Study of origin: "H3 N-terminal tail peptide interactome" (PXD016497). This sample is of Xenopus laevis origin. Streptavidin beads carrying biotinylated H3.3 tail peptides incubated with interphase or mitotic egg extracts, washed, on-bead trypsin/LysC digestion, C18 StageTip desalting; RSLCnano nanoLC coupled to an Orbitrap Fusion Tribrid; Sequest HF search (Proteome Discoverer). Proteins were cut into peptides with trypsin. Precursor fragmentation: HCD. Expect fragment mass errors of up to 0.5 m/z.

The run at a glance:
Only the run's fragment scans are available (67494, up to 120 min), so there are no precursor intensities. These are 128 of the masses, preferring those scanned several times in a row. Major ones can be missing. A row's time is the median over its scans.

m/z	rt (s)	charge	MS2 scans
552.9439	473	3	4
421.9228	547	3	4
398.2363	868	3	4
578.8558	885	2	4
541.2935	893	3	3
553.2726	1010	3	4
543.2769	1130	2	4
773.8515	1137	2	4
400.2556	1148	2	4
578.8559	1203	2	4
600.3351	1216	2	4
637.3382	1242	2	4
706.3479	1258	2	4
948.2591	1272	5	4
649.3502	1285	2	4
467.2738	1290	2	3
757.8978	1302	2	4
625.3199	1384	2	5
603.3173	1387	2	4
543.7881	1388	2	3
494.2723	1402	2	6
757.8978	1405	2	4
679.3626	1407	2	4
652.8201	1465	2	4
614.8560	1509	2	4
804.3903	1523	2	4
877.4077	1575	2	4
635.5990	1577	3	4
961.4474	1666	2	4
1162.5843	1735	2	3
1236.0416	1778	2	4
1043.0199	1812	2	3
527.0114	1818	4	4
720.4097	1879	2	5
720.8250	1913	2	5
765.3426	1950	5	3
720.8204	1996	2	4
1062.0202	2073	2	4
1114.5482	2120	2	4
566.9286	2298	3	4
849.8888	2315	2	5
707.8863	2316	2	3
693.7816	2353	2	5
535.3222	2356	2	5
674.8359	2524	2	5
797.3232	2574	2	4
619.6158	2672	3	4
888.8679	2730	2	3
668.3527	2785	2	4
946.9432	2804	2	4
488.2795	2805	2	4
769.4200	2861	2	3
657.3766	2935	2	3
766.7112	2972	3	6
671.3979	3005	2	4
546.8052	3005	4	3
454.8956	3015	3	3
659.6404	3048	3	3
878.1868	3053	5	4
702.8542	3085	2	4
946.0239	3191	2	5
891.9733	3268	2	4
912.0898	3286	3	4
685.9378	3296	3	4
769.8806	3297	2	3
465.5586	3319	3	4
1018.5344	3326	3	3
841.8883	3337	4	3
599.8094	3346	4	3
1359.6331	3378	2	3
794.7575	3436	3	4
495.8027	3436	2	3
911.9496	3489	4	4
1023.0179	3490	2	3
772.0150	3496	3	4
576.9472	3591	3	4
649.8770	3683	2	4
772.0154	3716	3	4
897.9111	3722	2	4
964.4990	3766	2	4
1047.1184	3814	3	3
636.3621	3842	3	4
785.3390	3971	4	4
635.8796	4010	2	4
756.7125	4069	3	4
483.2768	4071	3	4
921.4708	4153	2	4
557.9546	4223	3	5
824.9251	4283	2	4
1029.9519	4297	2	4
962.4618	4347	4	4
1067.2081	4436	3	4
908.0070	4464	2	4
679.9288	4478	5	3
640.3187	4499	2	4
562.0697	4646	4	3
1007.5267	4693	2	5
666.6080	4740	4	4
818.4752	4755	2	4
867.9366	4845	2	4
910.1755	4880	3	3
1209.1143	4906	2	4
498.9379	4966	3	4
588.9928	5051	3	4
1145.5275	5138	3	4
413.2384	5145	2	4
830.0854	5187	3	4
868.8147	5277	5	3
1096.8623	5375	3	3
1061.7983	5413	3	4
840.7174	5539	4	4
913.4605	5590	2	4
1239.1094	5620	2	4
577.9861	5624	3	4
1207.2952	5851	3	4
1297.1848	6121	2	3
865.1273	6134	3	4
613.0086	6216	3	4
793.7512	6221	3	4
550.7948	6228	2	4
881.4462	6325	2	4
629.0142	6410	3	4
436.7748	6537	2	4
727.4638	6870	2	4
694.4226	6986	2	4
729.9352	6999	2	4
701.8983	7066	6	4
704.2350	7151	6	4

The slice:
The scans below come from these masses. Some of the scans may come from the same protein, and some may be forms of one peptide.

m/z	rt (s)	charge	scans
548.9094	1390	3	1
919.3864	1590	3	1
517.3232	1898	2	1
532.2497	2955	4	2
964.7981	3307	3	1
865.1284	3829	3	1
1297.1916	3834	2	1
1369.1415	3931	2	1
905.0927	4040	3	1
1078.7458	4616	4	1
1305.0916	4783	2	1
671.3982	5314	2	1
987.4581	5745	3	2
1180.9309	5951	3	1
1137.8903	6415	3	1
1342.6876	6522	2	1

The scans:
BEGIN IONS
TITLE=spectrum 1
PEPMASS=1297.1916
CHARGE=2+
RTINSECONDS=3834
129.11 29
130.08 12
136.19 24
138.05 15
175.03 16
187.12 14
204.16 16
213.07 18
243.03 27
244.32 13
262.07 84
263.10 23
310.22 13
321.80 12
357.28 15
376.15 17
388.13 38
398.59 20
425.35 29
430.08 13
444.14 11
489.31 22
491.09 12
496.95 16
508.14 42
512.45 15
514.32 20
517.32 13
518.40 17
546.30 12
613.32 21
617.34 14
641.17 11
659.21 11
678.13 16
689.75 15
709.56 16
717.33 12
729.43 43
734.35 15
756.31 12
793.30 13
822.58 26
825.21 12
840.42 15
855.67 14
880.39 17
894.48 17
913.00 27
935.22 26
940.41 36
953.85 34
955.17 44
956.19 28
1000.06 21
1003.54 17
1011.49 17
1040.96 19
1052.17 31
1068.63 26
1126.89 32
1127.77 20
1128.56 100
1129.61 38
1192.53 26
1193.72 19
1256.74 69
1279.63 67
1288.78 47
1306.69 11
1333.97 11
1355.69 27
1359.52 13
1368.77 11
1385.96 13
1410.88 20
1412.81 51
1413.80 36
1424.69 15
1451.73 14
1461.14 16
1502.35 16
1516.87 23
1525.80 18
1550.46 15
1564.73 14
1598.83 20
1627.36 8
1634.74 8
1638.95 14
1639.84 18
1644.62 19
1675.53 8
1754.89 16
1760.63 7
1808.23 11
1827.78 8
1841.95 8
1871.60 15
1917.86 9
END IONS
Putative peptide: VLETAYYDILGVKPNSTPDELKK - 99%
Matched peaks:
y10 1128.56
y11 1256.74
y13 1412.81
b8 955.17
y6 729.43
y10 iso1 1129.61
y3 388.13
y13 iso1 1413.80
y20²⁺ 1126.89
y1-H2O 129.11
b4-H2O 425.35
b8 iso1 956.19
y12 1355.69
b7-H2O 822.58
b9 1068.63
immonium Y 136.19
b5 514.32
b2 213.07
y14 1525.80
b7 840.42
y15 1638.95
y4 517.32
b6-H2O 659.21

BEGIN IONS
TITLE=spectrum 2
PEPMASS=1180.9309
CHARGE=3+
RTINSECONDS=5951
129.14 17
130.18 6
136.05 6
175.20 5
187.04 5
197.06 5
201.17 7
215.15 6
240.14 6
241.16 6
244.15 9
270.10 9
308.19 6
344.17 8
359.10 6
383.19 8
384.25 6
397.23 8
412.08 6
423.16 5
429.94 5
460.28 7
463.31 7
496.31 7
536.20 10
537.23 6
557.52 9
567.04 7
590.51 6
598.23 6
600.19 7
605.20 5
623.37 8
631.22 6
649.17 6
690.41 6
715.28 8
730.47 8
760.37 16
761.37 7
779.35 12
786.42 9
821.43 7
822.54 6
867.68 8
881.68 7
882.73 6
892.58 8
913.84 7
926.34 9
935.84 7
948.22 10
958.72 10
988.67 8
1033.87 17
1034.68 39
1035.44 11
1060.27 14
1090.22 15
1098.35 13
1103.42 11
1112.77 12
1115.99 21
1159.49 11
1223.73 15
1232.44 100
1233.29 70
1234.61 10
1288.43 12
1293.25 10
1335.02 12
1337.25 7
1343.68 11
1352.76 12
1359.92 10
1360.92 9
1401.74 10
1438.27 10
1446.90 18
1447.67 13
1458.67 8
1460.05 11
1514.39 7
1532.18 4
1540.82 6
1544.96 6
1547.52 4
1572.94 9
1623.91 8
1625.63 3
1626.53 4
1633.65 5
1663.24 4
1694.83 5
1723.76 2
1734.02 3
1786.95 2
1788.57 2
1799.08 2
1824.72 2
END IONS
Putative peptide: ITFTGEGDQEPGLEPGDIIIVLDQKDHSLFTR - 99%
Matched peaks:
b12 or y22²⁺ 1232.44
y26²⁺ 1446.90
y6 760.37
y19²⁺ 1098.35
b27²⁺ 1460.05
y11 1359.92
y16-H2O²⁺ 948.22
y4 536.20
y13²⁺ or b15²⁺ 786.42
b3-H2O 344.17
y12 1458.67
y5 623.37
b4 463.31
b8 821.43
y6 iso1 761.37
b2 215.15
b6-H2O 631.22
b6 649.17
b2-H2O 197.06
y3 423.16
y1 175.20

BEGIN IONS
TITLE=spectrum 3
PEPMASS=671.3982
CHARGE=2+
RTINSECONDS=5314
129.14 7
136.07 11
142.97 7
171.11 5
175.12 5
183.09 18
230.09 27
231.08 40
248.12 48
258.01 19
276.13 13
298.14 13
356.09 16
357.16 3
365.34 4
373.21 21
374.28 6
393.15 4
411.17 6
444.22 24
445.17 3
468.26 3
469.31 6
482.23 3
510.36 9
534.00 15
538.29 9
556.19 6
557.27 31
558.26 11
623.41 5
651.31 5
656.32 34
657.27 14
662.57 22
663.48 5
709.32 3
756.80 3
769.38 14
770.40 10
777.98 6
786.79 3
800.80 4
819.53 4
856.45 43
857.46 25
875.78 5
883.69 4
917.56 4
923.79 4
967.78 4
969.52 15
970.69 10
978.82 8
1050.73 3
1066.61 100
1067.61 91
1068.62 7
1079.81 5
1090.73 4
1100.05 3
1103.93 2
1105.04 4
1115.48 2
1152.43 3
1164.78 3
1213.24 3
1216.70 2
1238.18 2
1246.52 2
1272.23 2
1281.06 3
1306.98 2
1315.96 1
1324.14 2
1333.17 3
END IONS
Putative peptide: QFPLSLVLAPTR - 99%
Matched peaks:
y10 1066.61
a2 248.12
y8 856.45
y6 656.32
y5 557.27
y8 iso1 857.46
y4 444.22
p-H2O²⁺ 662.57
y3 or b3 373.21
b2-H2O or y2-H2O 258.01
b3-NH3 356.09
y10²⁺ 534.00
y9 or b9 969.52
y7 769.38
y6 iso1 657.27
y2 or b2 276.13
y5 iso1 558.26
b5-NH3 556.19
b4-NH3 469.31
y1 175.12
b3-NH3 iso1 357.16
b4-H2O 468.26
y4 iso1 445.17

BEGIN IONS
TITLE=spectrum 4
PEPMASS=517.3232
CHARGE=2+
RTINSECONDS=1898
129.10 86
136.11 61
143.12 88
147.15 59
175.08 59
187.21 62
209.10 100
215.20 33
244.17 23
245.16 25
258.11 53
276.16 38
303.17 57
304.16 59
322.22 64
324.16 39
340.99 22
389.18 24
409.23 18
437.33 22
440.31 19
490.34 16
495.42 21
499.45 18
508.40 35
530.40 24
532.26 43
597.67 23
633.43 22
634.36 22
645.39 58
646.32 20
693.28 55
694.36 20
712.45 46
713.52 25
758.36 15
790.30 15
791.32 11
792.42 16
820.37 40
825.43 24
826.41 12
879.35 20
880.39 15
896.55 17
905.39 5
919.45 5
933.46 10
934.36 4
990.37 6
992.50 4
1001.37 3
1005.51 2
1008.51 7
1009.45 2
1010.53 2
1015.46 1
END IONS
Putative peptide: HAIPIIIEK - 99%
Matched peaks:
b2 209.10
y1-H2O 129.10
b3 322.22
y1 147.15
b3-H2O 304.16
b6 645.39
y6 712.45
b5 532.26
y2 276.16
p-H2O²⁺ 508.40
y6 iso1 713.52
y7 825.43
y3 389.18
b6 iso1 646.32
y8 896.55
b7 758.36
y7 iso1 826.41

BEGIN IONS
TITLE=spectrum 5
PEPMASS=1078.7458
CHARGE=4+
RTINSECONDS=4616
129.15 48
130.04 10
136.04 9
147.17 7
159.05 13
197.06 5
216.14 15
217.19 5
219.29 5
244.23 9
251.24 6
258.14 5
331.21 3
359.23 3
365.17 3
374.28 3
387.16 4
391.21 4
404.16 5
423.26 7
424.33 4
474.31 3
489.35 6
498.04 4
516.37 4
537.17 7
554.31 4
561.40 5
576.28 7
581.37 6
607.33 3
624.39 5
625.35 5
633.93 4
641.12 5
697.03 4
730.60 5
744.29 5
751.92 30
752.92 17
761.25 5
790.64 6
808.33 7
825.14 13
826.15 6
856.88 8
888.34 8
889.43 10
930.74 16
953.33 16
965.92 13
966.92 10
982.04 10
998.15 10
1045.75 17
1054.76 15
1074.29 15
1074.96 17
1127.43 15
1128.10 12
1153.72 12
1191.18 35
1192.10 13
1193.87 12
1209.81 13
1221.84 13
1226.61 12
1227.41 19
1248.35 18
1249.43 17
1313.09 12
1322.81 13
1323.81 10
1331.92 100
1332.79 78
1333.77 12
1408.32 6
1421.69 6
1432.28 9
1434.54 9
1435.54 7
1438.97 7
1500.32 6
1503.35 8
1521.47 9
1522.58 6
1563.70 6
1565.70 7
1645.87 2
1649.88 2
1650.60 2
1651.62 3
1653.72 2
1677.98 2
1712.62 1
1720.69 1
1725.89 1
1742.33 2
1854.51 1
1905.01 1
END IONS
Putative peptide: WSDDRNDEDDWSKPLAPNDRVEQELFSGSNTGINFEK at M+1 - 90%
Matched peaks:
y24²⁺ 1331.92
y1-H2O 129.15
y21²⁺ 1191.18
b10 1248.35
b10 iso1 1249.43
p-H2O⁴⁺ 1074.29
b13²⁺ 825.14
y24-H2O²⁺ 1322.81
b16²⁺ 965.92
immonium W 159.05
y22²⁺ 1226.61
y11 1153.72
b7 889.43
b11 1434.54
b12 1521.47
y24³⁺ 888.34
y1 147.17
b11 iso1 1435.54
y3 423.26
y7 808.33
y4 537.17
b12 iso1 1522.58
b12²⁺ 761.25
y2-H2O 258.14
y15-NH3 1653.72

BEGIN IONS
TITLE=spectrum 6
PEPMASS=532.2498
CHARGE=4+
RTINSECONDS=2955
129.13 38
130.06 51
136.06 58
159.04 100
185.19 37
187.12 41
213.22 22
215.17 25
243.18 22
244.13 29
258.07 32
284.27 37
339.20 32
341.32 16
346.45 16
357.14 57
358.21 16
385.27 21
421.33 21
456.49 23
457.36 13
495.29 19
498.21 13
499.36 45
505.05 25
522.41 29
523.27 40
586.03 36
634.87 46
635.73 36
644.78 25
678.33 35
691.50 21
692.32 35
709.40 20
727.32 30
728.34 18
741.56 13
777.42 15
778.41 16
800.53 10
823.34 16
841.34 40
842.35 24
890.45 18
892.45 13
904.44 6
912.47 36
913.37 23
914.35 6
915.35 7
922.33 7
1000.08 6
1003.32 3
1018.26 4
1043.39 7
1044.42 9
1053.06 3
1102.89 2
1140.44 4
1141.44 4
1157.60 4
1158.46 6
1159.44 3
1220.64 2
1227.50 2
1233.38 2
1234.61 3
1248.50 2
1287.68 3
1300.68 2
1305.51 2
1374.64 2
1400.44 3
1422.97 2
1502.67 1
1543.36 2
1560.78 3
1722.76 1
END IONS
Putative peptide: QEVPSWLENMAYEQHHK - 99%
Matched peaks:
immonium W 159.04
immonium Y 136.06
b3 357.14
y6 841.34
b5-H2O 523.27
y1-H2O 129.13
y2 284.27
y7 912.47
y5 678.33
b2 258.07
b6 727.32
y8²⁺ 522.41
y6 iso1 842.35
y7 iso1 913.37
y11-H2O²⁺ 691.50
y3 or y6²⁺ 421.33
b6-H2O 709.40
b6 iso1 728.34
b7-NH3 or y6-H2O 823.34
b3 iso1 358.21
y8 1043.39
b15²⁺ 922.33
y9-NH3 1140.44
y9 1157.60

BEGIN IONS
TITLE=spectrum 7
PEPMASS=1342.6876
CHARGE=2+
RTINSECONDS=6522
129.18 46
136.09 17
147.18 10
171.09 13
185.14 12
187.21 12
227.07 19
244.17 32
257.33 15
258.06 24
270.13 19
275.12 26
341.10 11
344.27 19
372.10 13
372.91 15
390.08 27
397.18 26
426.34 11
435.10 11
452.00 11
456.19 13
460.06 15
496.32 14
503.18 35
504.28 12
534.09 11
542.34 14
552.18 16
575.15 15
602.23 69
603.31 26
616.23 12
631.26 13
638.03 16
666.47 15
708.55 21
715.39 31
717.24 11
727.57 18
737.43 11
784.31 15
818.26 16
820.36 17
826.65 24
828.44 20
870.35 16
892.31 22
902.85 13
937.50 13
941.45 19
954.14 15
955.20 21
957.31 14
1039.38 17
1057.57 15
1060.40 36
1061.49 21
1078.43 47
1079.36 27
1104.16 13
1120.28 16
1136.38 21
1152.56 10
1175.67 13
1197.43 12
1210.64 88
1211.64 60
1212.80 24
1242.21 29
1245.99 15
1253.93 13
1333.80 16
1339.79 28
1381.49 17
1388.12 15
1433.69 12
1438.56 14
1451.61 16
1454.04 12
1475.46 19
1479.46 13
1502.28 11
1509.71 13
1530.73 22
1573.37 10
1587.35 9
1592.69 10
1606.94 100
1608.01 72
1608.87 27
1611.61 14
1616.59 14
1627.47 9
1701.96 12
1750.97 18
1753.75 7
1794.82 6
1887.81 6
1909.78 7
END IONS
Putative peptide: ITFTGEGDQEPGLEPGDIIIVLDQK - 99%
Matched peaks:
y15 1606.94
y11 1210.64
y15 iso1 1608.01
y5 602.23
y11 iso1 1211.64
b10 1078.43
y1-H2O 129.18
b10-H2O 1060.40
y4 503.18
y6 715.39
y12 1339.79
b10 iso1 1079.36
y3 390.08
y5 iso1 603.31
y2 275.12
y2-NH3 258.06
y7 828.44
b3-H2O 344.27
y8 941.45
p-H2O²⁺ 1333.80
b16-NH3 1611.61
y3-H2O 372.10
b11 1175.67
b6-H2O 631.26
y14 1509.71
a2 187.21
y4 iso1 504.28
a4 435.10
y1 147.18

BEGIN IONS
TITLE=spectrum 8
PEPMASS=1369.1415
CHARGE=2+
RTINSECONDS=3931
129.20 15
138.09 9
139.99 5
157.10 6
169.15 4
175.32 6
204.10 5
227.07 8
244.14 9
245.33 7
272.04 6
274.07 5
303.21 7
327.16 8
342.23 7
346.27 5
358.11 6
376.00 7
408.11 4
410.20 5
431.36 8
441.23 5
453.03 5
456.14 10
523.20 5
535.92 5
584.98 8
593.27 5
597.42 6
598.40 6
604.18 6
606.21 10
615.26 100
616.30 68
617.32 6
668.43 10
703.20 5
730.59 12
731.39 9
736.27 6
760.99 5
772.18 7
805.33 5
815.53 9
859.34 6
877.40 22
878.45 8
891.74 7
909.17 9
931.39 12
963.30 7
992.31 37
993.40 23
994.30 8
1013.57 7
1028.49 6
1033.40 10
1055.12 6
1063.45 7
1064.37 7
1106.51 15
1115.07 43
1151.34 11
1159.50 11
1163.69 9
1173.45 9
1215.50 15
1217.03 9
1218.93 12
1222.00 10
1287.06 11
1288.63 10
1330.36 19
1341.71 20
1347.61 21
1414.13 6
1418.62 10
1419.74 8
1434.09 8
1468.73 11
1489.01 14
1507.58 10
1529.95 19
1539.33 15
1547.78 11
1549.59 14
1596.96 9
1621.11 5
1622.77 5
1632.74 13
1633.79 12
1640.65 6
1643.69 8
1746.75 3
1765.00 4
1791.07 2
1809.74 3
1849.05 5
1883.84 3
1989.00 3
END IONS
Putative peptide: KVVEETEDMEQAELIDFDPSQQR at M+1 - 90% / KVVEETEDMEQ[Deamidated]AELIDFDPSQQR - 5%
Deamidation and a 13C precursor both add about 1 Da.
Matched peaks, taking the likeliest candidate:
y5 615.26
y8 992.31
y8 iso1 993.40
y7 877.40
y11 1347.61
y6 730.59
b6-H2O 668.43
y12 1418.62
a9 1033.40
b4 456.14
b10-NH3 1173.45
b7 815.53
y3 431.36
b3 327.16
y7 iso1 878.45
y12 iso1 1419.74
y2 303.21
y7-H2O 859.34
y5-NH3 598.40
y5-H2O 597.42
y1 175.32
y1-H2O 157.10
b17-H2O 1989.00

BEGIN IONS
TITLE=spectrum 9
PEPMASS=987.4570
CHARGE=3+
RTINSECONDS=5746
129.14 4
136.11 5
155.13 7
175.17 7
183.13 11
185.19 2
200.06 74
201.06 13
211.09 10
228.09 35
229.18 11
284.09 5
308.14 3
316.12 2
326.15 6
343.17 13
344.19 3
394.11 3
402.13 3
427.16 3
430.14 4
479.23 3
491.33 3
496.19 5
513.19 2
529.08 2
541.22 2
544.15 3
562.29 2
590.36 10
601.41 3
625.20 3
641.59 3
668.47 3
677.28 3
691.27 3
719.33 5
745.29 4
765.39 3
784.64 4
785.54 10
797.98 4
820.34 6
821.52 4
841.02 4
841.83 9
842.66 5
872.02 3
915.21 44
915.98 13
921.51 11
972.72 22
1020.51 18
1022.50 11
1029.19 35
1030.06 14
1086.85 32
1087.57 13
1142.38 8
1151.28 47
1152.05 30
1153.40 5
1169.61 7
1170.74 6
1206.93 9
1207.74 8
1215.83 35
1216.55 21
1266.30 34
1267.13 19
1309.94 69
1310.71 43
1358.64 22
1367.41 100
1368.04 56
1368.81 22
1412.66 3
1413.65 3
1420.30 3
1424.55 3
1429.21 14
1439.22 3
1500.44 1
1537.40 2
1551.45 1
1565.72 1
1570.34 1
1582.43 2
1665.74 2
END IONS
Putative peptide: NLDSTEEDLDFLRDQFTTTEVNMAR - 99%
Matched peaks:
y23²⁺ 1367.41
a2 200.06
y22²⁺ 1309.94
y19²⁺ 1151.28
y15²⁺ 915.21
b2 228.09
y17²⁺ 1029.19
y20²⁺ 1215.83
y21²⁺ 1266.30
y18²⁺ 1086.85
y16²⁺ 972.72
b3 343.17
y9 1022.50
y8 921.51
y5 590.36
b2-NH3 211.09
y20-H2O²⁺ or y20-NH3²⁺ 1206.93
y14²⁺ 841.83
y1 175.17
y10 1169.61
b3-NH3 326.15
y10 iso1 1170.74
y7 820.34
y6 719.33
b4 430.14
y7 iso1 821.52
y12 1412.66
y4 491.33
y12 iso1 1413.65

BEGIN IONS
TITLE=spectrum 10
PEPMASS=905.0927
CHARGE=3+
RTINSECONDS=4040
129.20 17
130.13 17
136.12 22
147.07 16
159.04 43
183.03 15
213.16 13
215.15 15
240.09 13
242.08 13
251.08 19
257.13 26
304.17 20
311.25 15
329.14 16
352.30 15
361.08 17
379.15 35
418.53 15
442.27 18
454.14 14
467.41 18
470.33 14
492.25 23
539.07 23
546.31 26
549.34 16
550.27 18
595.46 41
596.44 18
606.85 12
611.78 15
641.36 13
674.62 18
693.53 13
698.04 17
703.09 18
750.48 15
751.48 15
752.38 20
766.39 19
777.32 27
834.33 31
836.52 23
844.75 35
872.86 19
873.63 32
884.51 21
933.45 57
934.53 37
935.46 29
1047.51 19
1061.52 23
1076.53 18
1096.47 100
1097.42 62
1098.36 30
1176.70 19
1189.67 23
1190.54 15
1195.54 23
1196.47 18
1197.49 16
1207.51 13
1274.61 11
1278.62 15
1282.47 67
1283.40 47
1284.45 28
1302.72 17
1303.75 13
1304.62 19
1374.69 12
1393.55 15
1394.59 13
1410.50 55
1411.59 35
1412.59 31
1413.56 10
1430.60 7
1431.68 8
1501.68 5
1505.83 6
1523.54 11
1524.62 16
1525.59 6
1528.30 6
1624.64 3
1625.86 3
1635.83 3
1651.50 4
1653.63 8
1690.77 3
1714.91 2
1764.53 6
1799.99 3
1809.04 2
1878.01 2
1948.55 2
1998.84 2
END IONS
Putative peptide: IHQLGPGMVQQIQSVCSECQGQGER at M+1 - 98%
Matched peaks:
y10 1096.47
y12 1282.47
y10 iso1 1097.42
b9 933.45
y13 1410.50
y12 iso1 1283.40
b11²⁺ 595.46
b9 iso1 934.53
b3 379.15
y13 iso1 1411.59
b8 834.33
y7 777.32
y5 546.31
b10 1061.52
y11 1195.54
b11 1189.67
b4 492.25
y2 304.17
b2 251.08
b22²⁺ 1176.70
y11 iso1 1196.47
b9²⁺ 467.41
y3 361.08
b12 1302.72
b5 549.34
b7²⁺ 352.30
b11 iso1 1190.54
y13-NH3 1393.55
b14-H2O²⁺ 750.48
b12 iso1 1303.75
y13-NH3 iso1 1394.59
y14 1523.54
b13 1430.60
y15 1651.50

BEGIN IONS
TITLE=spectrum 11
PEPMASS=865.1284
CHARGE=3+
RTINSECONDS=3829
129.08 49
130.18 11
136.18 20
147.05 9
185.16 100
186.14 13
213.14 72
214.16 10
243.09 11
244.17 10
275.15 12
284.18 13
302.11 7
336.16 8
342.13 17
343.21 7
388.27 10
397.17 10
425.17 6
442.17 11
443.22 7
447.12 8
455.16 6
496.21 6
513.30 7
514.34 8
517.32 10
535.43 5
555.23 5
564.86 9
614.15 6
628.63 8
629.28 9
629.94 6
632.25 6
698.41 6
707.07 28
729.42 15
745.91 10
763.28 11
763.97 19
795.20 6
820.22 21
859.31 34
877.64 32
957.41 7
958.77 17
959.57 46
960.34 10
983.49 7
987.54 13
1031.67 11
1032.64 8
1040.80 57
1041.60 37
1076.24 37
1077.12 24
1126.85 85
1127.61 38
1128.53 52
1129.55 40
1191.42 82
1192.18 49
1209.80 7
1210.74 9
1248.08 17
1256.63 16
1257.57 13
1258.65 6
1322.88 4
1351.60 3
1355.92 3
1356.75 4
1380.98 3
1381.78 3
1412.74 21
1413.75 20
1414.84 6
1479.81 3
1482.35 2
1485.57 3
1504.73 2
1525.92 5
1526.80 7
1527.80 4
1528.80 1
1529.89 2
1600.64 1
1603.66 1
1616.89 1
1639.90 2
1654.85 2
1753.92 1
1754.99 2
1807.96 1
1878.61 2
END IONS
The same neutral mass as scan 1, at another charge and at about the same time. The peaks in common include that scan's y4, y6, y10, y11, y12, y13, y14 and y20²⁺.
Putative peptide: VLETAYYDILGVKPNSTPDELKK - 99%
Matched peaks:
a2 185.16
y20²⁺ 1126.85
y21²⁺ 1191.42
b2 213.14
y18²⁺ 1040.80
y10 1128.53
y1-H2O 129.08
y10 iso1 1129.55
y19²⁺ 1076.24
p-H2O³⁺ 859.31
y16²⁺ 877.64
y13²⁺ 707.07
y15²⁺ 820.22
y13 1412.74
y13 iso1 1413.75
immonium Y 136.18
b3 342.13
y17²⁺ 958.77
y22²⁺ 1248.08
y11 1256.63
y6 729.42
y11 iso1 1257.57
y2 275.15
y14²⁺ 763.28
y9 or y18-H2O²⁺ 1031.67
y4 517.32
y3 388.27
y11²⁺ 629.28
y1 147.05
y10²⁺ 564.86
b5 514.34
b4-H2O 425.17
b5-H2O 496.21
y5 632.25
y14 1525.92
y12 1355.92
y16 1753.92

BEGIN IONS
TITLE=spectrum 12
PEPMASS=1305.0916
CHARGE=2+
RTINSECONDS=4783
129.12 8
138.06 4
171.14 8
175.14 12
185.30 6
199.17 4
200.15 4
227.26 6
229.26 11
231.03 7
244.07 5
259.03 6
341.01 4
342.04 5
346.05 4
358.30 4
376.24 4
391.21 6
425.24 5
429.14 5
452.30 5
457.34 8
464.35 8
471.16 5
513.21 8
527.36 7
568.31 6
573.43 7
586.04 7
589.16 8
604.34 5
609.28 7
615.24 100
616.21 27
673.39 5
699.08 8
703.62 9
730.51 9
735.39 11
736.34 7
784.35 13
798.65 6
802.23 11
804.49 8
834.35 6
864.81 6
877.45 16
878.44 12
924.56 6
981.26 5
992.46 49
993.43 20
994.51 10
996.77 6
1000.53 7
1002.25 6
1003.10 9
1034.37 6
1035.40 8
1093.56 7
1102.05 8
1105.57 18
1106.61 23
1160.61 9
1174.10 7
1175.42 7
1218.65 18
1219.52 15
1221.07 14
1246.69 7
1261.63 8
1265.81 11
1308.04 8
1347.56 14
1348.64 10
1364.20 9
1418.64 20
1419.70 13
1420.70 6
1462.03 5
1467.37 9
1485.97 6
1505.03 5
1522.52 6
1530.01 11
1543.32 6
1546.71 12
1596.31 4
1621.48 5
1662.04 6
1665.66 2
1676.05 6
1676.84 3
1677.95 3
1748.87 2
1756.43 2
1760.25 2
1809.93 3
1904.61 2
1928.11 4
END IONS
Putative peptide: VVEETEDMEQAELIDFDPSQQR at M+1 - 98%
Matched peaks:
y5 615.24
y8 992.46
y5 iso1 616.21
y12 1418.64
y8 iso1 993.43
y10 1218.65
y9 1105.57
y7 877.45
y10 iso1 1219.52
y11 1347.56
y12 iso1 1419.70
b7-H2O 784.35
y1 175.14
y13 1546.71
y7 iso1 878.44
b7 802.23
y11 iso1 1348.64
y6 730.51
a2 171.14
b11 1261.63
b4 457.34
a9 1034.37
a4 429.14
b2 199.17

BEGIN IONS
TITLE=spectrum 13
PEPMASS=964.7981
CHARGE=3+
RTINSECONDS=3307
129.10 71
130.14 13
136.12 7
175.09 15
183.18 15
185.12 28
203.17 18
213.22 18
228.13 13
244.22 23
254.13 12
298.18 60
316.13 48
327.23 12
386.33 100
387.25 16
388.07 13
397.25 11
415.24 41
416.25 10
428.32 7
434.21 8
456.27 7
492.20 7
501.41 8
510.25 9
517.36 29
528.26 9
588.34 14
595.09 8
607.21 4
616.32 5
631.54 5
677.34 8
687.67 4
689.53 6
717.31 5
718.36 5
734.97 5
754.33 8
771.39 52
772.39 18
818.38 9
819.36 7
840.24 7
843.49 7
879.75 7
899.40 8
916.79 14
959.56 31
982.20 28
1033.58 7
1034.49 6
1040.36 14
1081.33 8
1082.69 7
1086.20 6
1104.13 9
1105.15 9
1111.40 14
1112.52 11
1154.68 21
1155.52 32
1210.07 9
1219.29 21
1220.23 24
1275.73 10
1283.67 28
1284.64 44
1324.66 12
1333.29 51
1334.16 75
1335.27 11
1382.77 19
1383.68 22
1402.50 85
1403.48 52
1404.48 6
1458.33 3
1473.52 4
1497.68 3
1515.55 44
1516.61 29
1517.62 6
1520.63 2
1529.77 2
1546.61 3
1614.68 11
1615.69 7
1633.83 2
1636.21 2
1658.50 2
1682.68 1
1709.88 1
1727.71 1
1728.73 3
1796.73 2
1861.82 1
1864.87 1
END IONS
Putative peptide: KVVEETEDMEQAELIDFDPSQQRR - 99%
Matched peaks:
y6²⁺ 386.33
y6 771.39
y22²⁺ 1333.29
y8²⁺ 517.36
y16²⁺ 982.20
y21²⁺ 1283.67
y19²⁺ 1154.68
y20²⁺ 1219.29
y23²⁺ 1382.77
y6 iso1 772.39
y1 175.09
y15²⁺ 916.79
b2 228.13
b3 327.23
b14-NH3 1614.68
y20-H2O²⁺ 1210.07
y18²⁺ 1104.13
y6-NH3 754.33
b14-NH3 iso1 1615.69
y8 1033.58
b4 456.27
a4 428.32
y8 iso1 1034.49
y10²⁺ 631.54

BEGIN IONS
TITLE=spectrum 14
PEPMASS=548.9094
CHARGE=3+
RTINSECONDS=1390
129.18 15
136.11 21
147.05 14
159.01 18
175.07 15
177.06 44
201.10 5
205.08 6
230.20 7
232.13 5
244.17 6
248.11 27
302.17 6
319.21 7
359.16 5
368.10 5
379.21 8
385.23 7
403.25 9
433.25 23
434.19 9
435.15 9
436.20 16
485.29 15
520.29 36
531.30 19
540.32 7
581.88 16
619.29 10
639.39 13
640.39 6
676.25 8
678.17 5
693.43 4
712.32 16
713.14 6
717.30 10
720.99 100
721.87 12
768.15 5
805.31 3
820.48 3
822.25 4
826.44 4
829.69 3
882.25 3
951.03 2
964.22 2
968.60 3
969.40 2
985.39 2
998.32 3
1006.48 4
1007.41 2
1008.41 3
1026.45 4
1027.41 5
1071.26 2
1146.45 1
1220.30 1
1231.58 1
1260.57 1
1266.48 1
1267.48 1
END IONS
Putative peptide: GFYDRENSGWNSGR - 99%
Matched peaks:
y12²⁺ 720.99
a2 177.06
y4 433.25
immonium Y 136.11
immonium W 159.01
y10²⁺ 581.88
b8²⁺ 485.29
y1 175.07
y11²⁺ or b5 639.39
y5 619.29
y4 iso1 434.19
y6 676.25
y3 319.21
b2 205.08
y3-NH3 302.17
y2 232.13
b3 368.10
b9 1026.45
y9 1006.48
b9-H2O 1008.41
b7 882.25
y9 iso1 1007.41
b8 969.40

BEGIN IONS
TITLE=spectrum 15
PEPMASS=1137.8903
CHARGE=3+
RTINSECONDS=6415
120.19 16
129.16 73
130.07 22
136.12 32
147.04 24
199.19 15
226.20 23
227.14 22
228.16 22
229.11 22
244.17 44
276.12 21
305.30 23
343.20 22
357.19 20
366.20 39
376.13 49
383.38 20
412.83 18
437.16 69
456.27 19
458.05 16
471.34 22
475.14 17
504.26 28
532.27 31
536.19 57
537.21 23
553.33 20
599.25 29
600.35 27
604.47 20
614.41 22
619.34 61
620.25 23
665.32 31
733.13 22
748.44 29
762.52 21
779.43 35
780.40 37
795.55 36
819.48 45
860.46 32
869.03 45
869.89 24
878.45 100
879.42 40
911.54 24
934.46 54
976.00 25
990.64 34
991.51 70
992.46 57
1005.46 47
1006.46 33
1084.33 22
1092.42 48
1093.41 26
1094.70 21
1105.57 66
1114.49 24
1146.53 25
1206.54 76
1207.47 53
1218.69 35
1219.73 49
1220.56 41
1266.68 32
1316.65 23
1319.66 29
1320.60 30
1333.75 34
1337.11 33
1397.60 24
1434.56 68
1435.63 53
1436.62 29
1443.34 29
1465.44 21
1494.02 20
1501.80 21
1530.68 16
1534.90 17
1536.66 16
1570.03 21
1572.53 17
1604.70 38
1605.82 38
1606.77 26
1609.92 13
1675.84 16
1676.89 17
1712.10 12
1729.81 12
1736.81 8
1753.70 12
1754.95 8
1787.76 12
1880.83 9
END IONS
Putative peptide: [Acetyl]-SHVAVENVLNLDQQFAGLDLNSADAESGVAGTK - 98%
Matched peaks:
b8 878.45
y13 1206.54
y1-H2O 129.16
b9 991.51
b4 437.16
y15 1434.56
b10 1105.57
y7 619.34
b5 536.19
y10 934.46
y15 iso1 1435.63
y13 iso1 1207.47
y4 376.13
y12 1092.42
y11 1005.46
b15²⁺ 869.03
y9 819.48
b8 iso1 879.42
b3 366.20
y17 iso1 1605.82
y17 1604.70
b14²⁺ 795.55
b7 779.43
b11 1218.69
b12 1333.75
y11 iso1 1006.46
y6 532.27
b6 665.32
y14 iso1 1320.60
y14 1319.66
y8 748.44
y12 iso1 1093.41
y20²⁺ 976.00
b26²⁺ 1397.60
y1 147.04
b12-NH3 1316.65
b5 iso1 537.21
y7 iso1 620.25
y3 305.30
b20-H2O²⁺ 1094.70
b10²⁺ 553.33
y5 475.14
y18 iso1 1676.89
y18 1675.84
immonium F 120.19
y16-NH3 1530.68
b15 1736.81

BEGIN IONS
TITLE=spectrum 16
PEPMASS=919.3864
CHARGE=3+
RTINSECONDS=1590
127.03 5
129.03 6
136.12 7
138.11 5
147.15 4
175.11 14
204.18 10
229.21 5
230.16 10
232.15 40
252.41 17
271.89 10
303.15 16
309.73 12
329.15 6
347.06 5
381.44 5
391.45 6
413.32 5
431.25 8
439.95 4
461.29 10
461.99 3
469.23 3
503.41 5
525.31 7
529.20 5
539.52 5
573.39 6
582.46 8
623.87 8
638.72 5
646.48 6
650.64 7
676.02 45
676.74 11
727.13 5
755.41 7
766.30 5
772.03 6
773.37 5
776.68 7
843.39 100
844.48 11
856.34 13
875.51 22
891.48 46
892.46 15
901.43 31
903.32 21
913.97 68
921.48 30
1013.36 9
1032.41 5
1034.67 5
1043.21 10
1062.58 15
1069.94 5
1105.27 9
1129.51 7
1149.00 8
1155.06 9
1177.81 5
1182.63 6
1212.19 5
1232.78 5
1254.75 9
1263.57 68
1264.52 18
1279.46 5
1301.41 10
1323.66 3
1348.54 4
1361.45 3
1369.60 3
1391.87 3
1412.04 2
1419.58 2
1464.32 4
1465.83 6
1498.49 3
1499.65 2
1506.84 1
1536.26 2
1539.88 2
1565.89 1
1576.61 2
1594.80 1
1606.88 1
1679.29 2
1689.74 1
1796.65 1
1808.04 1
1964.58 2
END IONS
Putative peptide: NDSNWDSGRGGNGYINGMQDDRDGR - 99%
Matched peaks:
y23³⁺ 843.39
y19³⁺ 676.02
y2 232.15
y24-H2O³⁺ 875.51
y4²⁺ 252.41
y1 175.11
y5²⁺ 309.73
b2 230.16
y19²⁺ 1013.36
b4 431.25
y10²⁺ 582.46
y9²⁺ 525.31
b11-NH3 1129.51
immonium Y 136.12
y3-H2O 329.15
y4 503.41
b20²⁺ 1069.94
y11²⁺ 638.72
y3 347.06
b15-NH3 1576.61
b16-H2O 1689.74

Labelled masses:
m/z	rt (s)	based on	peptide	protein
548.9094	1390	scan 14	GFYDRENSGWNSGR	an3
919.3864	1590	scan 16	NDSNWDSGRGGNGYINGMQDDRDGR	an3
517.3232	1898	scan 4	HAIPIIIEK	an3
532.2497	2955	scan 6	QEVPSWLENMAYEQHHK	an3
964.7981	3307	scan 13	KVVEETEDMEQAELIDFDPSQQRR	dnaja1.L
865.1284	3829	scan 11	VLETAYYDILGVKPNSTPDELKK	dnaja1.L
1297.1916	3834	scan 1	VLETAYYDILGVKPNSTPDELKK	dnaja1.L
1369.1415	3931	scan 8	KVVEETEDMEQAELIDFDPSQQR at M+1	dnaja1.L
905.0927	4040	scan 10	IHQLGPGMVQQIQSVCSECQGQGER at M+1	dnaja1.L
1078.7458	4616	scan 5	WSDDRNDEDDWSKPLAPNDRVEQELFSGSNTGINFEK at M+1	an3
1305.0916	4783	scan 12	VVEETEDMEQAELIDFDPSQQR at M+1	dnaja1.L
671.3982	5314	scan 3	QFPLSLVLAPTR	an3
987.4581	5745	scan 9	NLDSTEEDLDFLRDQFTTTEVNMAR	Prefoldin subunit 3 (A0A974H786)
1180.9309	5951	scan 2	ITFTGEGDQEPGLEPGDIIIVLDQKDHSLFTR	dnaja1.L
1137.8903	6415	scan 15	[Acetyl]-SHVAVENVLNLDQQFAGLDLNSADAESGVAGTK	an3
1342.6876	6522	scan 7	ITFTGEGDQEPGLEPGDIIIVLDQK	dnaja1.L

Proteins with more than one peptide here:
- Scans 1, 2, 7, 8, 10, 11, 12 and 13: 7 peptides of DnaJ homolog subfamily A member 1 (dnaja1.L, Q8AVG6). These scans cover residues 2-24, 164-188, 224-255 and 352-375 of its 401 residues.
- Scans 3, 4, 5, 6, 14, 15 and 16: 7 peptides of Putative ATP-dependent RNA helicase an3 (an3, P24346). These scans cover residues 2-34, 50-74, 94-107, 167-203, 250-258, 306-317 and 606-622 of its 697 residues.